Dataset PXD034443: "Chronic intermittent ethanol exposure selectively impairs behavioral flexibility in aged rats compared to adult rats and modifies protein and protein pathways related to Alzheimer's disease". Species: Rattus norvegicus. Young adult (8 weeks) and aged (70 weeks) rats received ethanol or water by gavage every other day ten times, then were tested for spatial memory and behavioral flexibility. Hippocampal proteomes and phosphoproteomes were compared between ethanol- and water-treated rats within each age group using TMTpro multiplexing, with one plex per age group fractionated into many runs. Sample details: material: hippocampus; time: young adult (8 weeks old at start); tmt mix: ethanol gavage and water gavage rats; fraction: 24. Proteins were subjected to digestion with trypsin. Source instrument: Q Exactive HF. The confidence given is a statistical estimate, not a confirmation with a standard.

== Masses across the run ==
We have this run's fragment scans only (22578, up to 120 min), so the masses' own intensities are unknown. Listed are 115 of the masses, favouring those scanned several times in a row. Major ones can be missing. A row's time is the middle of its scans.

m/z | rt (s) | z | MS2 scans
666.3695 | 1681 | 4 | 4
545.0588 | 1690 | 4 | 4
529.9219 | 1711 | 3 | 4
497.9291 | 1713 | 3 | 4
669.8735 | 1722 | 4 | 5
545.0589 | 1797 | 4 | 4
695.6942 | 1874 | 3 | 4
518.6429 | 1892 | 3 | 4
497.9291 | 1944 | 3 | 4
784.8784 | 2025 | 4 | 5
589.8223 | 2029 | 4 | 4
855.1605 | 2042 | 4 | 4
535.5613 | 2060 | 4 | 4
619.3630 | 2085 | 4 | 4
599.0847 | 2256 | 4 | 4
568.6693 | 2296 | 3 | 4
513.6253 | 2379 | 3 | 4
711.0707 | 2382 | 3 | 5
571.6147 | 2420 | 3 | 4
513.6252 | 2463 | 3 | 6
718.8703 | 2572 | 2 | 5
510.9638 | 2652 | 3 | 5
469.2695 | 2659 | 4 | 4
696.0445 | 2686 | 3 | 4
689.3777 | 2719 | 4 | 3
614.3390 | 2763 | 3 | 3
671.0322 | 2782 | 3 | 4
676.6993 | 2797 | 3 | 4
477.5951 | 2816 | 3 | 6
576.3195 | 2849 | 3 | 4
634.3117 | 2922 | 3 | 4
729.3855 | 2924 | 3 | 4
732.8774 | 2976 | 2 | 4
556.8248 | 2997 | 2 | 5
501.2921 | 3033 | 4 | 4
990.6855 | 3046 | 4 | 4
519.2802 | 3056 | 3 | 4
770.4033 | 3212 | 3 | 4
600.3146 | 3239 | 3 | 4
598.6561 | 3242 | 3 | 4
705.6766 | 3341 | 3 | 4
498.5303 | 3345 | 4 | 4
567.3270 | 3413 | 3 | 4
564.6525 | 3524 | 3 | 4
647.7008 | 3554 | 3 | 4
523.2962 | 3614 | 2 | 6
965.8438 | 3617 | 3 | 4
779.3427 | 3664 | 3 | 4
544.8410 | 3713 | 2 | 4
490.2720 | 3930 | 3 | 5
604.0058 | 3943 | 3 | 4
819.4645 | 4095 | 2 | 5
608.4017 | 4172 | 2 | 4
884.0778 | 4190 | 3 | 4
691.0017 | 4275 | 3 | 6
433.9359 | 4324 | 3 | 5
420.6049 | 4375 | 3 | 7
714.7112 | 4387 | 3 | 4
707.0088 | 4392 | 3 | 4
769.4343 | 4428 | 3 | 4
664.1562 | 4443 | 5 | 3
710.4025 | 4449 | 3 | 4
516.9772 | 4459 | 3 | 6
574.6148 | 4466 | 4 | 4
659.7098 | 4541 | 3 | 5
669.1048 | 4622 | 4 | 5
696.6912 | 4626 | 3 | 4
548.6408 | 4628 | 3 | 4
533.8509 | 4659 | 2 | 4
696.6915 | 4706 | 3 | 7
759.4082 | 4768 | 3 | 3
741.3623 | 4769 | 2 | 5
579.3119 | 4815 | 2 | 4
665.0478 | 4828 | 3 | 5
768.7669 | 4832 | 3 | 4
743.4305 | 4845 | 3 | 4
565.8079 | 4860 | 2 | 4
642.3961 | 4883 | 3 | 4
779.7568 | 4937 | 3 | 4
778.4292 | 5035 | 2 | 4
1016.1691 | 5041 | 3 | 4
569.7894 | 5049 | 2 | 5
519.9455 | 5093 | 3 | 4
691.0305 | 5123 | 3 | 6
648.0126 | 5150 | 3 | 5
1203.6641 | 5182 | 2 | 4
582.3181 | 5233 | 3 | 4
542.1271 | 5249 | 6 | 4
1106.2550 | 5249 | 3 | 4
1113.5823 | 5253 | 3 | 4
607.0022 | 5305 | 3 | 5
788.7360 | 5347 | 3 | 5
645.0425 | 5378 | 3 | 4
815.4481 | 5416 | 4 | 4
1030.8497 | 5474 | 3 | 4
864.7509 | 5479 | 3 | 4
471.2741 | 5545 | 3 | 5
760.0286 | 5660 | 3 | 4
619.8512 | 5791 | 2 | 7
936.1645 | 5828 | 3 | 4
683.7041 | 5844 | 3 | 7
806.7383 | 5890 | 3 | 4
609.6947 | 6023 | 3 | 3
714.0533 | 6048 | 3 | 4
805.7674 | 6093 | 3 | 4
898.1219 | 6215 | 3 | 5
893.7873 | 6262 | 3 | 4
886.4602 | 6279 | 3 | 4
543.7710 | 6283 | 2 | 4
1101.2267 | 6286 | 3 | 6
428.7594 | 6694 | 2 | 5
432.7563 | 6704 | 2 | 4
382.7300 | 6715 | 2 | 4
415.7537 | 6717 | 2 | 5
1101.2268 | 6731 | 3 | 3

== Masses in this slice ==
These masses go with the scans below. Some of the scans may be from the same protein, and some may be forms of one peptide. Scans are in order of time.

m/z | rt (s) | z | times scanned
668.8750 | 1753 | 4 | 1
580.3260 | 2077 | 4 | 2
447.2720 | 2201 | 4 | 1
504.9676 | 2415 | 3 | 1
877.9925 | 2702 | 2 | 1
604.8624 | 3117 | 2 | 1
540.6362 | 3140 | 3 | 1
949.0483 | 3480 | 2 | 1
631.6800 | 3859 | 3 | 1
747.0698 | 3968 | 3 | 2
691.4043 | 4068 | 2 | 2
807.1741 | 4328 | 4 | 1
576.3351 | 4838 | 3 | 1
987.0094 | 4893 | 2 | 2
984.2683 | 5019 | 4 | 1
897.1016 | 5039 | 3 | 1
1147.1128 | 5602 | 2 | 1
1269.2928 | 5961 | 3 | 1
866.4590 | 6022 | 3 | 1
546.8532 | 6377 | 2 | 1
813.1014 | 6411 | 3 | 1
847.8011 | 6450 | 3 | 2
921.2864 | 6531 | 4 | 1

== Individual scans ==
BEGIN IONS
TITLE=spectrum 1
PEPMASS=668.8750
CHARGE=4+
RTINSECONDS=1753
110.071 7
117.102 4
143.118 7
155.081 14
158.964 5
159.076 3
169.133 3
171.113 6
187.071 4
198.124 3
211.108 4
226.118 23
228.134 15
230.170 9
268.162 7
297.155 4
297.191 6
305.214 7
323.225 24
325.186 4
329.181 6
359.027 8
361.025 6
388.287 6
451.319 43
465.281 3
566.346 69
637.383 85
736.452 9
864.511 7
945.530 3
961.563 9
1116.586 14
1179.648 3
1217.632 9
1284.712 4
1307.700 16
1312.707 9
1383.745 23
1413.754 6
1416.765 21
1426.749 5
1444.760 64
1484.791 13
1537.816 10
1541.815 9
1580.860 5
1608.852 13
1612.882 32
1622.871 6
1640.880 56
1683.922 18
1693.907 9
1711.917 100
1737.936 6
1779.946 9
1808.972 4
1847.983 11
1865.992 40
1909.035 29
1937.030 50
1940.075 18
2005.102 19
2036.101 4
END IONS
Leading candidate: (tmtpro)-VQTPQSPHQHPVAPGAVADK(tmtpro)
P(correct): 99%
Source protein: IQ motif and SEC7 domain-containing protein 3 (Iqsec3, Q76M68)
Assigned peaks: 110.071 is H immonium; 143.118 is VA-28 internal; 155.081 is PG internal; 159.076 is AD-28 internal; 171.113 is VA internal; 187.071 is AD internal; 198.124 is PQ-28 internal; 226.118 is PQ internal; 228.134 is GAV internal; 297.155 is APGA internal; 305.214 is cleaved tag; 325.186 is VAPG internal; 451.319 is y1; 566.346 is y2; 637.383 is y3; 736.452 is y4; 864.511 is y6; 945.530 is b6; 961.563 is y7; 1179.648 is b8; 1307.700 is b9; 1416.765 is a10; 1426.749 is b10-18; 1444.760 is b10; 1541.815 is b11; 1612.882 is y13-18; 1622.871 is b12-18; 1640.880 is b12; 1683.922 is a13; 1693.907 is b13-18; 1711.917 is b13; 1808.972 is b14; 1847.983 is b15-18; 1865.992 is b15; 1909.035 is a16; 1937.030 is b16; 2036.101 is b17

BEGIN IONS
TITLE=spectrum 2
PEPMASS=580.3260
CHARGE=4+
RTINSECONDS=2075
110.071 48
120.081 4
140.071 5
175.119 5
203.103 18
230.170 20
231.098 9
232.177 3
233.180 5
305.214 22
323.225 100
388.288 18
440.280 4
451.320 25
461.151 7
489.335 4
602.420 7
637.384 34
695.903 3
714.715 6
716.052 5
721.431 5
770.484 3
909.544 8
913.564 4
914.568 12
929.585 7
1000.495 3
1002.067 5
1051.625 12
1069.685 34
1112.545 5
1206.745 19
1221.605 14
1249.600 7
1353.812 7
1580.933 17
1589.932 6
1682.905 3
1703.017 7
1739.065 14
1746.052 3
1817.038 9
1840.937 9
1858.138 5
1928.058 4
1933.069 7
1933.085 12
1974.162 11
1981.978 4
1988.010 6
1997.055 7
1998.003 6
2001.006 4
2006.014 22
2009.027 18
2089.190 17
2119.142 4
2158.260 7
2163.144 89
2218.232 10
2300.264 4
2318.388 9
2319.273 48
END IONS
Leading candidate: (tmtpro)-TEDDLSFHK(tmtpro)GEK(tmtpro)
P(correct): 90%
Source protein: Tyrosine-protein kinase Fyn (Fyn, Q62844)
Assigned peaks: 110.071 is H immonium; 120.081 is F immonium; 305.214 is cleaved tag; 451.320 is y1; 637.384 is y3; 1069.685 is y4; 1112.545 is b7; 1206.745 is y5; 1221.605 is a8; 1249.600 is b8; 1353.812 is y6

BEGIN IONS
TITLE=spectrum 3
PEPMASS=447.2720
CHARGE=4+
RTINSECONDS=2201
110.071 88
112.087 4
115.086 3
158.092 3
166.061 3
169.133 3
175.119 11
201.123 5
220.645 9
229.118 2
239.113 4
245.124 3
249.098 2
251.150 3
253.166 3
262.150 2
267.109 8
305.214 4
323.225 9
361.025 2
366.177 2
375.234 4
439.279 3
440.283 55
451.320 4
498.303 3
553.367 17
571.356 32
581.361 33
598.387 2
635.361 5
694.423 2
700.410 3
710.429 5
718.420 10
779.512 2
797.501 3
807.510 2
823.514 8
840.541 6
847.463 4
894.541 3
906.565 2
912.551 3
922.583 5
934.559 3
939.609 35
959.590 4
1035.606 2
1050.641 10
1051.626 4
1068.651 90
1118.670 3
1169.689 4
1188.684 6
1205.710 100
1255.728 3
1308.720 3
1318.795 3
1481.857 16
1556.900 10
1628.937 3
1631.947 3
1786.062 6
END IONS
Leading candidate: (tmtpro)-YLHEVLRPVISR
P(correct): 99%
Source protein: RAS protein activator like 1 (Rasal1, D3ZHY9)
Assigned peaks: 110.071 is H immonium; 112.087 is R-17 immonium; 158.092 is y1-17; 175.119 is y1; 201.123 is IS internal; 229.118 is EV internal; 239.113 is HE-28 internal; 245.124 is y2-17; 249.098 is HE-18 internal; 251.150 is LH internal; 262.150 is y2; 267.109 is HE internal; 305.214 is cleaved tag; 366.177 is HEV internal; 375.234 is y3; 440.283 is a1; 498.303 is EVLR internal; 553.367 is a2; 571.356 is y5; 581.361 is b2; 700.410 is b3-18; 710.429 is y6-17; 718.420 is b3; 823.514 is y7-17; 840.541 is y7; 847.463 is b4; 922.583 is y8-17; 939.609 is y8; 1050.641 is y9-18; 1051.626 is y9-17; 1068.651 is y9; 1188.684 is y10-17; 1205.710 is y10; 1318.795 is y11; 1786.062 is p

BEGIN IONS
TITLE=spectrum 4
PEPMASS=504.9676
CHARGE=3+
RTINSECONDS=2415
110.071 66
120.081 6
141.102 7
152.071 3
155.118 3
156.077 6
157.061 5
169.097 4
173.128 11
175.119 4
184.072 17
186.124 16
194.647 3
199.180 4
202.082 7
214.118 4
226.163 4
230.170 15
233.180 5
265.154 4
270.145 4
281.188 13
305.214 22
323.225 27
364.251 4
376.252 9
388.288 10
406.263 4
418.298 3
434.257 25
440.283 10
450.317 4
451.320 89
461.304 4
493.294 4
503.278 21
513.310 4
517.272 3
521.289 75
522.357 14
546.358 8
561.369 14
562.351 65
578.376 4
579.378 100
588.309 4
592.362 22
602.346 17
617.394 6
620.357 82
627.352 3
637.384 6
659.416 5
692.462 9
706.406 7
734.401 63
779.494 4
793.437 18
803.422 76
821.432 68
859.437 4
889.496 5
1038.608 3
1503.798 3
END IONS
Leading candidate: (tmtpro)-ESVNSIQK(tmtpro)
P(correct): 99%
Source protein: Carnitine O-acetyltransferase (Crat, Q704S8)
Assigned peaks: 184.072 is NS-18 internal; 186.124 is VN-28 internal; 202.082 is NS internal; 214.118 is VN internal; 226.163 is y1^2; 305.214 is cleaved tag; 406.263 is a1; 434.257 is b1; 451.320 is y1; 493.294 is a2; 503.278 is b2-18; 521.289 is b2; 561.369 is y2-18; 562.351 is y2-17; 579.378 is y2; 592.362 is a3; 602.346 is b3-18; 620.357 is b3; 692.462 is y3; 706.406 is a4; 734.401 is b4; 779.494 is y4; 793.437 is a5; 803.422 is b5-18; 821.432 is b5

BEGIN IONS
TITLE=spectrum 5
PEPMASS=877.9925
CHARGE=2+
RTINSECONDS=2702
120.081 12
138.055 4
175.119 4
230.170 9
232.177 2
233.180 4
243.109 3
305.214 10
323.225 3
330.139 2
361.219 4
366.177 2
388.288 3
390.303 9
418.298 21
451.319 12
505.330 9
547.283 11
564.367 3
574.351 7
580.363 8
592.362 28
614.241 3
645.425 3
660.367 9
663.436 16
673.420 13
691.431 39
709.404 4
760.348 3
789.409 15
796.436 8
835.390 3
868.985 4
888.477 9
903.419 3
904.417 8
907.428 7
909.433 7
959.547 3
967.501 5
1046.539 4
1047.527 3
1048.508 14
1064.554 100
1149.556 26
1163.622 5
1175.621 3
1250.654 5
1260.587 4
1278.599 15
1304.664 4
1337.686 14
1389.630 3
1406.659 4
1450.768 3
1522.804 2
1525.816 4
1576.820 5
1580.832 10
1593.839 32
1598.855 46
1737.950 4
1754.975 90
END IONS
Leading candidate: (tmtpro)-ISSVPGNSEEK(tmtpro)
P(correct): 99%
Source protein: G protein-activated inward rectifier potassium channel 1 (Kcnj3, P63251)
Assigned peaks: 305.214 is cleaved tag; 390.303 is a1; 418.298 is b1; 451.319 is y1; 505.330 is b2; 564.367 is a3; 574.351 is b3-18; 580.363 is y2; 592.362 is b3; 614.241 is PGNSEE internal; 663.436 is a4; 673.420 is b4-18; 691.431 is b4; 709.404 is y3; 796.436 is y4; 868.985 is p-18^2; 959.547 is b7; 967.501 is y6; 1046.539 is y7-18; 1047.527 is y7-17; 1064.554 is y7; 1163.622 is y8; 1175.621 is b9; 1250.654 is y9; 1304.664 is b10; 1337.686 is y10; 1754.975 is p

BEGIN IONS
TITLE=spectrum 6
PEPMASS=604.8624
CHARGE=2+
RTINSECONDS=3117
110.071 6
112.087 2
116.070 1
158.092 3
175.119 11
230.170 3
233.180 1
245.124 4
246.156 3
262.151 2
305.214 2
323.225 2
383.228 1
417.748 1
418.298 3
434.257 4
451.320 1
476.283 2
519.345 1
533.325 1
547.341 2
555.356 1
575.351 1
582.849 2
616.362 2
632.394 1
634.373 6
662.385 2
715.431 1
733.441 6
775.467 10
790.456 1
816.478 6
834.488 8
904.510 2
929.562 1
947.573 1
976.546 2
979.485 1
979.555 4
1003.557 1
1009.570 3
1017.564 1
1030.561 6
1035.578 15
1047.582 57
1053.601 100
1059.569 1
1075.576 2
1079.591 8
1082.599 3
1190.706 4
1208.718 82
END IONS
Leading candidate: (tmtpro)-ELSVTISR
P(correct): 99%
Source protein: Sperm antigen with calponin homology and coiled-coil domains 1 (Specc1, A0A0G2K5D7)
Assigned peaks: 112.087 is R-17 immonium; 158.092 is y1-17; 175.119 is y1; 245.124 is y2-17; 262.151 is y2; 305.214 is cleaved tag; 434.257 is b1; 476.283 is y4; 519.345 is a2; 547.341 is b2; 575.351 is y5; 616.362 is b3-18; 634.373 is b3; 662.385 is y6; 715.431 is b4-18; 733.441 is b4; 775.467 is y7; 816.478 is b5-18; 834.488 is b5; 929.562 is b6-18; 947.573 is b6; 1208.718 is p

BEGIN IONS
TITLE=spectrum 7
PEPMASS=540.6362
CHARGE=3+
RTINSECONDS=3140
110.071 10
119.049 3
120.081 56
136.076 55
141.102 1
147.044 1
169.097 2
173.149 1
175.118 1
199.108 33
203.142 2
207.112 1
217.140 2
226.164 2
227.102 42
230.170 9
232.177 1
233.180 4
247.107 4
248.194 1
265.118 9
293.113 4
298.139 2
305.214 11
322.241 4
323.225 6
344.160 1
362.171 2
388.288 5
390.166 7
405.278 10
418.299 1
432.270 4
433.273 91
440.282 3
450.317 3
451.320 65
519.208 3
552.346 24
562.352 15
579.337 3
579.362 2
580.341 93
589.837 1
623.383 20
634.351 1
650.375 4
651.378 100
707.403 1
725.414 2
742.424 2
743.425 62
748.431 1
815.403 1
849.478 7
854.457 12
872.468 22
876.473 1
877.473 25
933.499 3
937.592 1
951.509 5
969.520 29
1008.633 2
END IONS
Leading candidate: (tmtpro)-QFAPEYEK(tmtpro)
P(correct): 99%
Source protein: Protein disulfide-isomerase A4 (Pdia4, P38659)
Assigned peaks: 120.081 is F immonium; 136.076 is Y immonium; 141.102 is AP-28 internal; 169.097 is AP internal; 199.108 is PE-28 internal; 226.164 is y1^2; 227.102 is PE internal; 265.118 is EY-28 internal; 293.113 is EY internal; 298.139 is APE internal; 305.214 is cleaved tag; 390.166 is PEY internal; 405.278 is a1; 433.273 is b1; 451.320 is y1; 519.208 is PEYE internal; 552.346 is a2; 562.352 is y2-18; 580.341 is b2; 623.383 is a3; 634.351 is b3-17; 651.378 is b3; 725.414 is y3-18; 743.425 is y3; 748.431 is b4; 849.478 is a5; 854.457 is y4-18; 872.468 is y4; 877.473 is b5; 951.509 is y5-18; 969.520 is y5

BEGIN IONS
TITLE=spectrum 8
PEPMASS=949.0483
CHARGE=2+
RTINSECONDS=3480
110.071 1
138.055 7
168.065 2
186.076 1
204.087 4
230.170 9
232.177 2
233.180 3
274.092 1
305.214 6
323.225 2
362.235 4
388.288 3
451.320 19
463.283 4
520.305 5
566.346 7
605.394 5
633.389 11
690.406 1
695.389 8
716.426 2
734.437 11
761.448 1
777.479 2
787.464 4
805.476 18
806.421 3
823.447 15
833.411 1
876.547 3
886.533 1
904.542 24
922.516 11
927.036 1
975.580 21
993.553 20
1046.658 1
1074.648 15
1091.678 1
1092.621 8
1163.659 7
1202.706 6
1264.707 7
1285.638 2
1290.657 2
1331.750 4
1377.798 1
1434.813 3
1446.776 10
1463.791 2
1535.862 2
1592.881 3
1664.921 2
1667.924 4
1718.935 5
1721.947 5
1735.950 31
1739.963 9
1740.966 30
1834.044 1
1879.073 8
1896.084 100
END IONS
Leading candidate: (tmtpro)-GTGLTAVAVQEDK(tmtpro)
P(correct): 99%
Source protein: Sushi domain containing 2 (Susd2, A0A0G2K0Q8)
Assigned peaks: 305.214 is cleaved tag; 362.235 is b1; 451.320 is y1; 463.283 is b2; 520.305 is b3; 566.346 is y2; 605.394 is a4; 633.389 is b4; 695.389 is y3; 716.426 is b5-18; 734.437 is b5; 777.479 is a6; 787.464 is b6-18; 805.476 is b6; 806.421 is y4-17; 823.447 is y4; 876.547 is a7; 886.533 is b7-18; 904.542 is b7; 922.516 is y5; 975.580 is b8; 993.553 is y6; 1046.658 is a9; 1074.648 is b9; 1092.621 is y7; 1163.659 is y8; 1202.706 is b10; 1264.707 is y9; 1331.750 is b11; 1377.798 is y10; 1434.813 is y11; 1446.776 is b12; 1535.862 is y12

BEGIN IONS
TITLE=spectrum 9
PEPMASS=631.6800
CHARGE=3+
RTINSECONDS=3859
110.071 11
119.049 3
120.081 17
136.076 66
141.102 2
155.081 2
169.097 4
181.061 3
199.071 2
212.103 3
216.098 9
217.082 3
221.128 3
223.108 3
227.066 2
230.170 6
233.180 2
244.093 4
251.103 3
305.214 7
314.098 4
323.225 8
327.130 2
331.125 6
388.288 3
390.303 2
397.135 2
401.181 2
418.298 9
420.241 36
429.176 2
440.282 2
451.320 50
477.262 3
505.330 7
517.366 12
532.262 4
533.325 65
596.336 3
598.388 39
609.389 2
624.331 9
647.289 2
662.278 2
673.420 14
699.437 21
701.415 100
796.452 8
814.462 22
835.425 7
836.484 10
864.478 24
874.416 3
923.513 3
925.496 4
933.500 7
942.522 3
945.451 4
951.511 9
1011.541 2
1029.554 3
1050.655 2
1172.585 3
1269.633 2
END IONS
Leading candidate: (tmtpro)-DIPAYSQDTFK(tmtpro)
P(correct): 99%
Source protein: Dolichyl-diphosphooligosaccharide--protein glycosyltransferase subunit 1 (Rpn1, P07153)
Assigned peaks: 120.081 is F immonium; 136.076 is Y immonium; 141.102 is PA-28 internal; 169.097 is PA internal; 199.071 is DT-18 internal; 216.098 is SQ internal; 217.082 is DT internal; 223.108 is YS-28 internal; 244.093 is QD internal; 251.103 is YS internal; 305.214 is cleaved tag; 331.125 is SQD internal; 420.241 is b1; 451.320 is y1; 505.330 is a2; 533.325 is b2; 598.388 is y2; 662.278 is PAYSQD internal; 673.420 is a4; 699.437 is y3; 701.415 is b4; 796.452 is y4-18; 814.462 is y4; 836.484 is a5; 864.478 is b5; 923.513 is a6; 925.496 is y5-17; 933.500 is b6-18; 942.522 is y5; 951.511 is b6; 1011.541 is y6-18; 1029.554 is y6

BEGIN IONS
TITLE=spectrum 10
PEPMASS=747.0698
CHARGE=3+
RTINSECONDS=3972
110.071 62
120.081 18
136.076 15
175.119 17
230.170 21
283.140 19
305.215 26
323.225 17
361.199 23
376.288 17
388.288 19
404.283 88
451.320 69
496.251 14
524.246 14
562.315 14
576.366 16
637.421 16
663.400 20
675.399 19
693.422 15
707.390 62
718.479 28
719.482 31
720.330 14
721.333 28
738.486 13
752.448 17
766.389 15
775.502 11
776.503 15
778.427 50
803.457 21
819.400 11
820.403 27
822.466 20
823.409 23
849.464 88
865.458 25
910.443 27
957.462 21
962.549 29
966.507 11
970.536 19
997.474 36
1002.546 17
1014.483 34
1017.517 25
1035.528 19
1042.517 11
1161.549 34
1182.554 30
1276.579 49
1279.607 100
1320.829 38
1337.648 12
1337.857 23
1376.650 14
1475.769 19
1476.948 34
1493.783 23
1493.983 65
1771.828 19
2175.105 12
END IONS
Leading candidate: (tmtpro)-ASLSSDTSALSYDSVK(tmtpro)
P(correct): 90%
Source protein: C-Jun-amino-terminal kinase-interacting protein 1 (Mapk8ip1, Q9R237)
Assigned peaks: 136.076 is Y immonium; 305.215 is cleaved tag; 451.320 is y1; 576.366 is b3; 637.421 is y3; 663.400 is b4; 752.448 is y4; 823.409 is y13-18^2; 865.458 is b6; 966.507 is b7; 1002.546 is y6; 1035.528 is b8-18

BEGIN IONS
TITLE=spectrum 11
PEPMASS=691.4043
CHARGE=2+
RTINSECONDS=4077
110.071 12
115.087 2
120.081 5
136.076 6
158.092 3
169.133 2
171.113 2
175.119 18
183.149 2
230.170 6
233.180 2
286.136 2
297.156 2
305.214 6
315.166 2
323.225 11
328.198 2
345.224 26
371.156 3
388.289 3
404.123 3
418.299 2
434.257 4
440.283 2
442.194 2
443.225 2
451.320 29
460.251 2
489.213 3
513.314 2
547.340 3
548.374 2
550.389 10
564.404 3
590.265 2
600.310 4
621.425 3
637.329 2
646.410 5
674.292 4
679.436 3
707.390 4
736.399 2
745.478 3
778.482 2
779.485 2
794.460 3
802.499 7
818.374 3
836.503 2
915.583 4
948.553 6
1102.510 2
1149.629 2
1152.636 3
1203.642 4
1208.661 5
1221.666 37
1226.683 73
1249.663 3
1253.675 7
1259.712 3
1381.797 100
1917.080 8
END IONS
Leading candidate: (tmtpro)-ELVVGIYER
P(correct): 90%
Source protein: IQ motif and SEC7 domain-containing protein 3 (Iqsec3, Q76M68)
Assigned peaks: 136.076 is Y immonium; 158.092 is y1-17; 175.119 is y1; 305.214 is cleaved tag; 434.257 is b1; 547.340 is b2; 637.329 is y5; 646.410 is b3; 736.399 is y6; 745.478 is b4; 802.499 is b5; 915.583 is b6; 948.553 is y8; 1381.797 is p

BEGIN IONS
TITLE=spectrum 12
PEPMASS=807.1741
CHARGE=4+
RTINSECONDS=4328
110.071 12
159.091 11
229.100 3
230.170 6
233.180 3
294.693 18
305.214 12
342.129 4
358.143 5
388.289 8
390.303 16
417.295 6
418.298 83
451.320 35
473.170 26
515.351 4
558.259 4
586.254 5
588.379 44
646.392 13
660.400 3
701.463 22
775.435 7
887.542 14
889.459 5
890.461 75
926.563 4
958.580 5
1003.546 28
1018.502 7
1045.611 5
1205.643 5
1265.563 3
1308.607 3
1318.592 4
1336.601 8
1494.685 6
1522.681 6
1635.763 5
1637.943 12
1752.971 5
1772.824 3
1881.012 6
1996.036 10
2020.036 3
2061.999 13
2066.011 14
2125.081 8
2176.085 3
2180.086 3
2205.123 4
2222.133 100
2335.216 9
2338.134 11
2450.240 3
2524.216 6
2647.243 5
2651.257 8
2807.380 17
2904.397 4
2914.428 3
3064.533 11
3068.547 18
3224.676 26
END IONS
Leading candidate: (tmtpro)-IPMEDIPEDEDK(tmtpro)C(cam)SAWLHK(tmtpro)
P(correct): 99%
Source protein: 1-acyl-sn-glycerol-3-phosphate acyltransferase delta (Agpat4, Q924S1)
Assigned peaks: 110.071 is H immonium; 159.091 is W immonium; 229.100 is PM internal; 294.693 is y2^2; 305.214 is cleaved tag; 342.129 is PED internal; 358.143 is PME internal; 390.303 is a1; 418.298 is b1; 451.320 is y1; 473.170 is PMED internal; 515.351 is b2; 586.254 is PMEDI internal; 588.379 is y2; 646.392 is b3; 701.463 is y3; 775.435 is b4; 887.542 is y4; 890.461 is b5; 958.580 is y5; 1003.546 is b6; 1018.502 is PEDEDK(tmtpro) internal; 1045.611 is y6; 1205.643 is y7; 1637.943 is y8; 1752.971 is y9; 2205.123 is y13-18

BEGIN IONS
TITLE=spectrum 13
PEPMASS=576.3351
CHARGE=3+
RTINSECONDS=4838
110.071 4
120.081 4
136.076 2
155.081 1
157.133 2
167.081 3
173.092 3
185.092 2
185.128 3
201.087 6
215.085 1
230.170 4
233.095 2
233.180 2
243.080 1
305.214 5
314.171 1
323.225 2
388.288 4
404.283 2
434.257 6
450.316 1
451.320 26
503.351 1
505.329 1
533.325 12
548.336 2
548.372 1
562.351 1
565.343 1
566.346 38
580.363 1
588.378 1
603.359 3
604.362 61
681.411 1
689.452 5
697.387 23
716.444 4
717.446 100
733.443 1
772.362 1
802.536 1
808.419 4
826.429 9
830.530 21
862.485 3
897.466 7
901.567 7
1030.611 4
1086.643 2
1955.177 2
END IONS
Leading candidate: (tmtpro)-EVALLAEMDK(tmtpro)
P(correct): 99%
Source protein: Spermatogenesis associated, serine-rich 2 (Spats2, A0A8I6ANK6)
Assigned peaks: 157.133 is AL-28 internal; 173.092 is AE-28 internal; 185.128 is AL internal; 201.087 is AE internal; 305.214 is cleaved tag; 314.171 is LAE internal; 434.257 is b1; 451.320 is y1; 505.329 is a2; 533.325 is b2; 548.336 is y2-18; 566.346 is y2; 604.362 is b3; 689.452 is a4; 697.387 is y3; 717.446 is b4; 802.536 is a5; 808.419 is y4-18; 826.429 is y4; 830.530 is b5; 897.466 is y5; 901.567 is b6; 1030.611 is b7

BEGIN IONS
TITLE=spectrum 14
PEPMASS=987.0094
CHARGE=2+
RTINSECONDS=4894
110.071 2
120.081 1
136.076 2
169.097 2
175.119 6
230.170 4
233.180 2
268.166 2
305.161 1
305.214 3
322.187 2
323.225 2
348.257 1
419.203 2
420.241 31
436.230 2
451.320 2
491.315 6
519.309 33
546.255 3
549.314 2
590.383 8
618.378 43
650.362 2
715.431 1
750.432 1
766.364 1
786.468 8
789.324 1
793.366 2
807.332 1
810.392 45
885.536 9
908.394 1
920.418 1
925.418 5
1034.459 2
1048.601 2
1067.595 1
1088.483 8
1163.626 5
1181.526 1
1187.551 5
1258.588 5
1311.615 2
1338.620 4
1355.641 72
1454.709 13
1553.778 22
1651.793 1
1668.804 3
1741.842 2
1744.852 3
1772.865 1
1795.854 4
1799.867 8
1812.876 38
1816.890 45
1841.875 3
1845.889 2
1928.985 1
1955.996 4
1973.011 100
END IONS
Leading candidate: (tmtpro)-DVVPAVYDC(cam)TLNFR
P(correct): 99%
Source protein: 1-acyl-sn-glycerol-3-phosphate acyltransferase delta (Agpat4, Q924S1)
Assigned peaks: 120.081 is F immonium; 136.076 is Y immonium; 169.097 is PA internal; 175.119 is y1; 268.166 is VPA internal; 305.161 is y2-17; 305.214 is cleaved tag; 322.187 is y2; 419.203 is y3-17; 420.241 is b1; 436.230 is y3; 491.315 is a2; 519.309 is b2; 546.255 is PAVYD internal; 549.314 is y4; 590.383 is a3; 618.378 is b3; 650.362 is y5; 715.431 is b4; 786.468 is b5; 793.366 is y6-17; 810.392 is y6; 885.536 is b6; 908.394 is y7-17; 925.418 is y7; 1048.601 is b7; 1088.483 is y8; 1163.626 is b8; 1187.551 is y9; 1258.588 is y10; 1338.620 is y11-17; 1355.641 is y11; 1454.709 is y12; 1553.778 is y13; 1973.011 is p

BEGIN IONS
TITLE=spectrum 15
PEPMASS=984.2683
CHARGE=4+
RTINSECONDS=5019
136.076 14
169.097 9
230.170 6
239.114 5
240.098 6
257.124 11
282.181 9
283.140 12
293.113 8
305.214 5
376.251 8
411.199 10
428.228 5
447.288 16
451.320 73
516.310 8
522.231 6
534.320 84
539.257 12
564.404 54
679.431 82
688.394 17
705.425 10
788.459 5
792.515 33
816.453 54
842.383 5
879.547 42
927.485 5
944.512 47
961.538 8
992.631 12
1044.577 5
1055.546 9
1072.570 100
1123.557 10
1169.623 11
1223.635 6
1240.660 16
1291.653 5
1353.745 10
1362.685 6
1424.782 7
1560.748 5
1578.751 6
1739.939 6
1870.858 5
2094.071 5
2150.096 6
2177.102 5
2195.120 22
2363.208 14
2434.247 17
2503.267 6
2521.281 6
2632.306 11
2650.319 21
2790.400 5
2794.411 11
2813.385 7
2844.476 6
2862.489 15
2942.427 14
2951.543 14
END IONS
Leading candidate: (tmtpro)-AASPGQQQPALATALC(cam)SHTPAASEYELSLDLK(tmtpro)
P(correct): 99%
Source protein: IQ motif and SEC7 domain-containing protein 3 (Iqsec3, Q76M68)
Assigned peaks: 136.076 is Y immonium; 169.097 is PA internal; 239.114 is HT internal; 257.124 is QQ internal; 282.181 is PAL internal; 283.140 is PGQ internal; 293.113 is EY internal; 305.214 is cleaved tag; 376.251 is b1; 411.199 is PGQQ internal; 447.288 is b2; 451.320 is y1; 516.310 is b3-18; 534.320 is b3; 539.257 is PGQQQ internal; 564.404 is y2; 679.431 is y3; 688.394 is b5; 788.459 is a6; 792.515 is y4; 816.453 is b6; 879.547 is y5; 927.485 is b7-17; 944.512 is b7; 992.631 is y6; 1044.577 is a8; 1055.546 is b8-17; 1072.570 is b8; 1169.623 is b9; 1223.635 is b10-17; 1240.660 is b10; 1353.745 is b11; 1424.782 is b12; 1739.939 is y13; 2094.071 is b18; 2177.102 is b19-18; 2195.120 is b19; 2363.208 is b21; 2434.247 is b22; 2503.267 is b23-18; 2521.281 is b23; 2632.306 is b24-18; 2650.319 is b24; 2813.385 is b25; 2844.476 is y24-18; 2862.489 is y24; 2942.427 is b26

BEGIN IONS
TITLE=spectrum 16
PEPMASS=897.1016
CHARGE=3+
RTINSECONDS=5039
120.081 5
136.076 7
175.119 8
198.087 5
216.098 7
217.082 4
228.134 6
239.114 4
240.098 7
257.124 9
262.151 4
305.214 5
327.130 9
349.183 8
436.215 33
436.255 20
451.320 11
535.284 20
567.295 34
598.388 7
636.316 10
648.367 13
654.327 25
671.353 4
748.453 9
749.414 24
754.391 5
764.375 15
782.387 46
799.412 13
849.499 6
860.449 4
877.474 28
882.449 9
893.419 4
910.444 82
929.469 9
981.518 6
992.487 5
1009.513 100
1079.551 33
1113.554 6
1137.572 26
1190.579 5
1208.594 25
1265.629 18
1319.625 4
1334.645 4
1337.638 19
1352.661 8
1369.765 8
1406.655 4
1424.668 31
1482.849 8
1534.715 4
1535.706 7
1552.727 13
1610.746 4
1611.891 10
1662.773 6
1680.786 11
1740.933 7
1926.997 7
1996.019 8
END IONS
Leading candidate: (tmtpro)-MMSQQVQQSEEAMQTLVSSSR
P(correct): 99%
Source protein: Vesicle transport protein SEC20 (Bnip1, Q8VHI8)
Assigned peaks: 175.119 is y1; 198.087 is SQ-18 internal; 216.098 is SQ internal; 217.082 is SE internal; 228.134 is QV internal; 257.124 is QQ internal; 262.151 is y2; 305.214 is cleaved tag; 349.183 is y3; 436.215 is y4; 436.255 is b1; 535.284 is y5; 567.295 is b2; 636.316 is b3-18; 648.367 is y6; 654.327 is b3; 749.414 is y7; 754.391 is a4; 764.375 is b4-18; 782.387 is b4; 860.449 is y8-17; 877.474 is y8; 882.449 is a5; 893.419 is b5-17; 910.444 is b5; 981.518 is a6; 992.487 is b6-17; 1009.513 is b6; 1079.551 is y10; 1137.572 is b7; 1190.579 is y11-18; 1208.594 is y11; 1265.629 is b8; 1319.625 is y12-18; 1334.645 is b9-18; 1337.638 is y12; 1352.661 is b9; 1406.655 is y13-18; 1424.668 is y13; 1534.715 is y14-18; 1535.706 is y14-17; 1552.727 is y14; 1610.746 is b11; 1662.773 is y15-18; 1680.786 is y15

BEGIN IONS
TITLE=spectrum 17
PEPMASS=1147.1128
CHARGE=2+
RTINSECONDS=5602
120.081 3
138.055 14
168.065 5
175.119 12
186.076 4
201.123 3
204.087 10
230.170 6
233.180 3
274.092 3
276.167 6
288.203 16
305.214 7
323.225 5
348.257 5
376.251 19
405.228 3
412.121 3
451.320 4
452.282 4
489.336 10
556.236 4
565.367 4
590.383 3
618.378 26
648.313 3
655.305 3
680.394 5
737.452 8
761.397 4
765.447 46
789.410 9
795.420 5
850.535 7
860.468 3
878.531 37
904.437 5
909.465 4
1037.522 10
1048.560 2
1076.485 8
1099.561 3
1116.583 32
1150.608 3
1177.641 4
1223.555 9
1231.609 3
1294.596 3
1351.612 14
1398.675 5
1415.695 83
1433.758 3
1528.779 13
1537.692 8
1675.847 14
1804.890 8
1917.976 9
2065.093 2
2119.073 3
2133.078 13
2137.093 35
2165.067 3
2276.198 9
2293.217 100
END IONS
Leading candidate: (tmtpro)-ALEFIPSDQQVINEMVR
P(correct): 99%
Source protein: Pumilio homolog 1 (Pum1, A6ISP6)
Assigned peaks: 120.081 is F immonium; 175.119 is y1; 305.214 is cleaved tag; 348.257 is a1; 376.251 is b1; 405.228 is y3; 489.336 is b2; 556.236 is PSDQQ internal; 590.383 is a3; 618.378 is b3; 648.313 is y5; 655.305 is PSDQQV internal; 737.452 is a4; 761.397 is y6; 765.447 is b4; 850.535 is a5; 860.468 is y7; 878.531 is b5; 1099.561 is y9-17; 1116.583 is y9; 1177.641 is b8; 1231.609 is y10; 1398.675 is y12-17; 1415.695 is y12; 1433.758 is b10; 1528.779 is y13; 1675.847 is y14; 1804.890 is y15; 1917.976 is y16; 2293.217 is p

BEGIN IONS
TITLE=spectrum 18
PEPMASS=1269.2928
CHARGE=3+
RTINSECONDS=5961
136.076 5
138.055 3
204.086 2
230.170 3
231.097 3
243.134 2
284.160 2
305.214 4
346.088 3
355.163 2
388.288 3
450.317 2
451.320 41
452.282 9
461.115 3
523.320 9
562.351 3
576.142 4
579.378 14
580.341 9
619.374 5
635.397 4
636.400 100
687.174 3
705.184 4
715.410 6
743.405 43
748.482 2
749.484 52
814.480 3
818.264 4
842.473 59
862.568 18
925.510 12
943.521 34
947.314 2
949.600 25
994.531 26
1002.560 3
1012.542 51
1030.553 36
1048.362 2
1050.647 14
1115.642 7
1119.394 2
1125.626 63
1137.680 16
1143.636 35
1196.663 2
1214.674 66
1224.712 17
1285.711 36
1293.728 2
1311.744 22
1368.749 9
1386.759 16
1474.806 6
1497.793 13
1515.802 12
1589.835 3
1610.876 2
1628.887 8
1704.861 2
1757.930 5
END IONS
Leading candidate: none found

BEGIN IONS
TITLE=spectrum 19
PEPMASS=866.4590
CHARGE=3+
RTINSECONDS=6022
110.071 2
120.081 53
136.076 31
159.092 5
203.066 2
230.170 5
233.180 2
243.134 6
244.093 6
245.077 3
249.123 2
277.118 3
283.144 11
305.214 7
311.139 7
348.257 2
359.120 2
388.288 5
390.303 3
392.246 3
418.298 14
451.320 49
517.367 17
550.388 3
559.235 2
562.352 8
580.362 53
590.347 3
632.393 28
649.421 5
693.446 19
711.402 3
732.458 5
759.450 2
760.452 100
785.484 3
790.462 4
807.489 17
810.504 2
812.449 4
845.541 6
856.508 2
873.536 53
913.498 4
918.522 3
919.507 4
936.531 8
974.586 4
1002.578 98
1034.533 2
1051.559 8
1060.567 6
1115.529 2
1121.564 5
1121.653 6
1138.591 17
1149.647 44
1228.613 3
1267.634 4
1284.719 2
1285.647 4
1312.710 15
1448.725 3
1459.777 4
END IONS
Leading candidate: (tmtpro)-LVDQIEFYFSDENLEK(tmtpro)
P(correct): 99%
Source protein: La ribonucleoprotein domain family, member 6 (Predicted) (Larp6, A6J549)
Assigned peaks: 120.081 is F immonium; 136.076 is Y immonium; 203.066 is SD internal; 243.134 is IE internal; 244.093 is DQ internal; 245.077 is DE internal; 249.123 is EF-28 internal; 277.118 is EF internal; 283.144 is FY-28 internal; 305.214 is cleaved tag; 311.139 is FY internal; 359.120 is DEN internal; 390.303 is a1; 418.298 is b1; 451.320 is y1; 517.367 is b2; 562.352 is y2-18; 580.362 is y2; 632.393 is b3; 693.446 is y3; 732.458 is a4; 760.452 is b4; 790.462 is y4-17; 807.489 is y4; 845.541 is a5; 856.508 is b5-17; 873.536 is b5; 918.522 is y5-18; 919.507 is y5-17; 936.531 is y5; 974.586 is a6; 1002.578 is b6; 1034.533 is y6-17; 1051.559 is y6; 1121.564 is y7-17; 1121.653 is a7; 1138.591 is y7; 1149.647 is b7; 1284.719 is a8; 1285.647 is y8; 1312.710 is b8; 1448.725 is y9; 1459.777 is b9

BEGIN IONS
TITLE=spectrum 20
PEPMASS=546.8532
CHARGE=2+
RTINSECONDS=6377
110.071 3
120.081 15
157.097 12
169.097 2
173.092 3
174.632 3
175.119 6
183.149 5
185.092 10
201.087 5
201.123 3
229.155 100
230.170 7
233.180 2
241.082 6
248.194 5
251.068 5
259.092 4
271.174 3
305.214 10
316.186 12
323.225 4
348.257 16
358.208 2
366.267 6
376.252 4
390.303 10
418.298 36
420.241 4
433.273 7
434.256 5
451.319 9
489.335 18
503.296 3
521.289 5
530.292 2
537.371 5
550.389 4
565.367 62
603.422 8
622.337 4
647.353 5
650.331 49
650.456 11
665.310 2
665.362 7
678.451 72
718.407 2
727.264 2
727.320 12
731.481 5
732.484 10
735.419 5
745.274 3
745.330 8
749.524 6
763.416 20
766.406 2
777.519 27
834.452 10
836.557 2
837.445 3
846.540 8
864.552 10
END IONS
Leading candidate: (tmtpro)-LFLVSPL
P(correct): 80%
Competing matches: (tmtpro)-IFLVSPI (prob. 10%); none of these (prob. 10%)
Source protein: G protein-activated inward rectifier potassium channel 1 (Kcnj3, P63251) (or a close relative)
Assigned peaks (top candidate): 120.081 is F immonium; 157.097 is SP-28 internal; 185.092 is SP internal; 229.155 is y2; 305.214 is cleaved tag; 316.186 is y3; 390.303 is a1; 418.298 is b1; 537.371 is a2; 565.367 is b2; 650.456 is a3; 678.451 is b3; 749.524 is a4; 777.519 is b4; 836.557 is a5; 846.540 is b5-18; 864.552 is b5

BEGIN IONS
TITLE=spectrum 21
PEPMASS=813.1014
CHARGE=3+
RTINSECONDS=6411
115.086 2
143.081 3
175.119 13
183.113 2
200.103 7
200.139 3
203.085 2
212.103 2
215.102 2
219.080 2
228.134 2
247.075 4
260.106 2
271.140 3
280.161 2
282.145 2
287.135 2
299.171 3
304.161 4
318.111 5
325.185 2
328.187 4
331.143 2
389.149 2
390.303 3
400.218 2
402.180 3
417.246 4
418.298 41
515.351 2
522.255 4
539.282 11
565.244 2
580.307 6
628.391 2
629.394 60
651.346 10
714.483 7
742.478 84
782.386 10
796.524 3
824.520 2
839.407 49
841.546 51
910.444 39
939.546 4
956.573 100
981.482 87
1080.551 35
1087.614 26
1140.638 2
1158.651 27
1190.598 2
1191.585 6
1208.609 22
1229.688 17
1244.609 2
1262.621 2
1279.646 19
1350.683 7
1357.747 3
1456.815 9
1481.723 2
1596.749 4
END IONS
Leading candidate: (tmtpro)-LPNLVDMAAQVAAGMAYIER
P(correct): 99%
Source protein: Tyrosine-protein kinase Fyn (Fyn, Q62844)
Assigned peaks: 115.086 is AA-28 internal; 143.081 is AA internal; 175.119 is y1; 200.103 is AQ internal; 200.139 is NL-28 internal; 203.085 is MA internal; 212.103 is PN internal; 215.102 is VD internal; 219.080 is DM-28 internal; 228.134 is NL internal; 247.075 is DM internal; 260.106 is AGM internal; 271.140 is AAQ internal; 282.145 is y4-17^2; 287.135 is y2-17; 299.171 is AQV internal; 304.161 is y2; 318.111 is DMA internal; 325.185 is PNL internal; 328.187 is LVD internal; 331.143 is AAGM internal; 389.149 is DMAA internal; 390.303 is a1; 400.218 is y3-17; 402.180 is MAAQ internal; 417.246 is y3; 418.298 is b1; 515.351 is b2; 539.282 is PNLVD internal; 580.307 is y4; 629.394 is b3; 651.346 is y5; 714.483 is a4; 742.478 is b4; 782.386 is y6; 824.520 is b5-17; 839.407 is y7; 841.546 is b5; 910.444 is y8; 939.546 is b6-17; 956.573 is b6; 981.482 is y9; 1080.551 is y10; 1087.614 is b7; 1140.638 is b8-18; 1158.651 is b8; 1190.598 is y11-18; 1191.585 is y11-17; 1208.609 is y11; 1229.688 is b9; 1262.621 is y12-17; 1279.646 is y12; 1350.683 is y13; 1357.747 is b10; 1456.815 is b11; 1481.723 is y14; 1596.749 is y15

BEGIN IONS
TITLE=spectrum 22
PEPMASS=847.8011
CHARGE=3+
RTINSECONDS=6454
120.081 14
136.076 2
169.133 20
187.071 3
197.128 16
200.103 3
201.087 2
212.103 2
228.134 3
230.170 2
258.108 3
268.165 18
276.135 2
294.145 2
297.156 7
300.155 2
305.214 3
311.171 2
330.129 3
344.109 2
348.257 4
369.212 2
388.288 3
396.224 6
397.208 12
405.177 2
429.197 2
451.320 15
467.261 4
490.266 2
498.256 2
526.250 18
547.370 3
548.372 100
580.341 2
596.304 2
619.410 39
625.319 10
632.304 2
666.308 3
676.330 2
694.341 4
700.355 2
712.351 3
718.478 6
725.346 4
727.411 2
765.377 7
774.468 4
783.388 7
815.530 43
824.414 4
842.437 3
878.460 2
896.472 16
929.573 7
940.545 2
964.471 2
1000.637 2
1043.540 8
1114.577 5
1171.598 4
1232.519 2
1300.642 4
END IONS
Leading candidate: unassigned

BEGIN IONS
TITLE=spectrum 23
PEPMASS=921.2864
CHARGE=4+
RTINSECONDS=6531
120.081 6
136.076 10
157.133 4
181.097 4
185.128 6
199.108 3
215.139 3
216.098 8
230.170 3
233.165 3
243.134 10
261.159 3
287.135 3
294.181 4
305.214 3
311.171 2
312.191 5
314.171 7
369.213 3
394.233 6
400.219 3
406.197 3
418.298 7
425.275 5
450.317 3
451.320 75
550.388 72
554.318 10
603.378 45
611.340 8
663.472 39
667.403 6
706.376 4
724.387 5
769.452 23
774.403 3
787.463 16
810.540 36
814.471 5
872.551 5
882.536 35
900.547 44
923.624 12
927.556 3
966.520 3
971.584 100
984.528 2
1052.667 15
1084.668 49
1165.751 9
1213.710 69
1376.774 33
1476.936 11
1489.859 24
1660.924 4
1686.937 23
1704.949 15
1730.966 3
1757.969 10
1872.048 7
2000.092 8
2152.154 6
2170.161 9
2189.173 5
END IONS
Leading candidate: (tmtpro)-IGQPSIALEYINTAIESTPTLIELFLVK(tmtpro)
P(correct): 99%
Source protein: N(alpha)-acetyltransferase 15, NatA auxiliary subunit (Naa15, D3ZD89)
Assigned peaks: 120.081 is F immonium; 136.076 is Y immonium; 157.133 is IA-28 internal; 181.097 is TP-18 internal; 185.128 is IA internal; 199.108 is TP internal; 215.139 is TL internal; 216.098 is NT internal; 233.165 is LF-28 internal; 243.134 is LE internal; 261.159 is LF internal; 287.135 is NTA internal; 294.181 is PTL-18 internal; 305.214 is cleaved tag; 312.191 is PTL internal; 314.171 is ALE internal; 369.213 is PSIA internal; 400.219 is INTA internal; 406.197 is LEY internal; 418.298 is b1; 425.275 is PTLI internal; 451.320 is y1; 550.388 is y2; 554.318 is PTLIE internal; 603.378 is b3; 611.340 is PSIALE internal; 663.472 is y3; 667.403 is PTLIEL internal; 769.452 is b5-18; 787.463 is b5; 810.540 is y4; 872.551 is a6; 882.536 is b6-18; 900.547 is b6; 923.624 is y5; 971.584 is b7; 1052.667 is y6; 1084.668 is b8; 1165.751 is y7; 1213.710 is b9; 1376.774 is b10; 1476.936 is y10; 1489.859 is b11; 1686.937 is b13-18; 1704.949 is b13; 1757.969 is b14-18; 1872.048 is b15-17; 2000.092 is b16-18; 2189.173 is b18-17

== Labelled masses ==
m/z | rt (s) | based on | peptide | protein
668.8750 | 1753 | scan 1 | (tmtpro)-VQTPQSPHQHPVAPGAVADK(tmtpro) | Iqsec3
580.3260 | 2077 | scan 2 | (tmtpro)-TEDDLSFHK(tmtpro)GEK(tmtpro) | Fyn
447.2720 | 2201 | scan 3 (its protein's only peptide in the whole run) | (tmtpro)-YLHEVLRPVISR | Rasal1 (rests on one peptide)
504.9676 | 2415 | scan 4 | (tmtpro)-ESVNSIQK(tmtpro) | Crat
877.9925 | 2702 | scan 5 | (tmtpro)-ISSVPGNSEEK(tmtpro) | Kcnj3
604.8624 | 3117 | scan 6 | (tmtpro)-ELSVTISR | Specc1
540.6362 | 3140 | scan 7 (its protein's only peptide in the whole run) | (tmtpro)-QFAPEYEK(tmtpro) | Pdia4 (rests on one peptide)
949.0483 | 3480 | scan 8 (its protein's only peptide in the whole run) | (tmtpro)-GTGLTAVAVQEDK(tmtpro) | Susd2 (rests on one peptide)
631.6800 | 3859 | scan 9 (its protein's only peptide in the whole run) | (tmtpro)-DIPAYSQDTFK(tmtpro) | Rpn1 (rests on one peptide)
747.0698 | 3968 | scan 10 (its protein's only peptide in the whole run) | (tmtpro)-ASLSSDTSALSYDSVK(tmtpro) | Mapk8ip1 (rests on one peptide)
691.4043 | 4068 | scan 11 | (tmtpro)-ELVVGIYER | Iqsec3
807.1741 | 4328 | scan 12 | (tmtpro)-IPMEDIPEDEDK(tmtpro)C(cam)SAWLHK(tmtpro) | Agpat4
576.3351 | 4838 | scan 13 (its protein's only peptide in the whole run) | (tmtpro)-EVALLAEMDK(tmtpro) | Spats2 (rests on one peptide)
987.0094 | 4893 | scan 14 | (tmtpro)-DVVPAVYDC(cam)TLNFR | Agpat4
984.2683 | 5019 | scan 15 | (tmtpro)-AASPGQQQPALATALC(cam)SHTPAASEYELSLDLK(tmtpro) | Iqsec3
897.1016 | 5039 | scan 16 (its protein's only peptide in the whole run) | (tmtpro)-MMSQQVQQSEEAMQTLVSSSR | Bnip1 (rests on one peptide)
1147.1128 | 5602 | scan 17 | (tmtpro)-ALEFIPSDQQVINEMVR | Pum1
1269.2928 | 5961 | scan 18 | unassigned | -
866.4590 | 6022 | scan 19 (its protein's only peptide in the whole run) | (tmtpro)-LVDQIEFYFSDENLEK(tmtpro) | Larp6 (rests on one peptide)
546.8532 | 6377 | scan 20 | (tmtpro)-LFLVSPL (I or L uncertain) | Kcnj3 (or a close relative)
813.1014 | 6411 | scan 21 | (tmtpro)-LPNLVDMAAQVAAGMAYIER | Fyn
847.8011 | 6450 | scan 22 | unassigned | -
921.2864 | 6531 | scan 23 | (tmtpro)-IGQPSIALEYINTAIESTPTLIELFLVK(tmtpro) | Naa15

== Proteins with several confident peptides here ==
- Scans 1, 11 and 15: 3 peptides of IQ motif and SEC7 domain-containing protein 3 (Iqsec3, Q76M68). These scans cover residues 126-145, 263-294 and 827-835 of its 1194 residues.
- Scans 2 and 21: 2 peptides of Tyrosine-protein kinase Fyn (Fyn, Q62844). These scans cover residues 97-108 and 364-383 of its 537 residues.
- Scans 5 and 20: 2 peptides of G protein-activated inward rectifier potassium channel 1 (Kcnj3, P63251). These scans cover residues 262-268 and 440-450 of its 501 residues. 1 of the peptides could also come from a close relative.
- Scans 12 and 14: 2 peptides of 1-acyl-sn-glycerol-3-phosphate acyltransferase delta (Agpat4, Q924S1). These scans cover residues 220-233 and 258-276 of its 378 residues.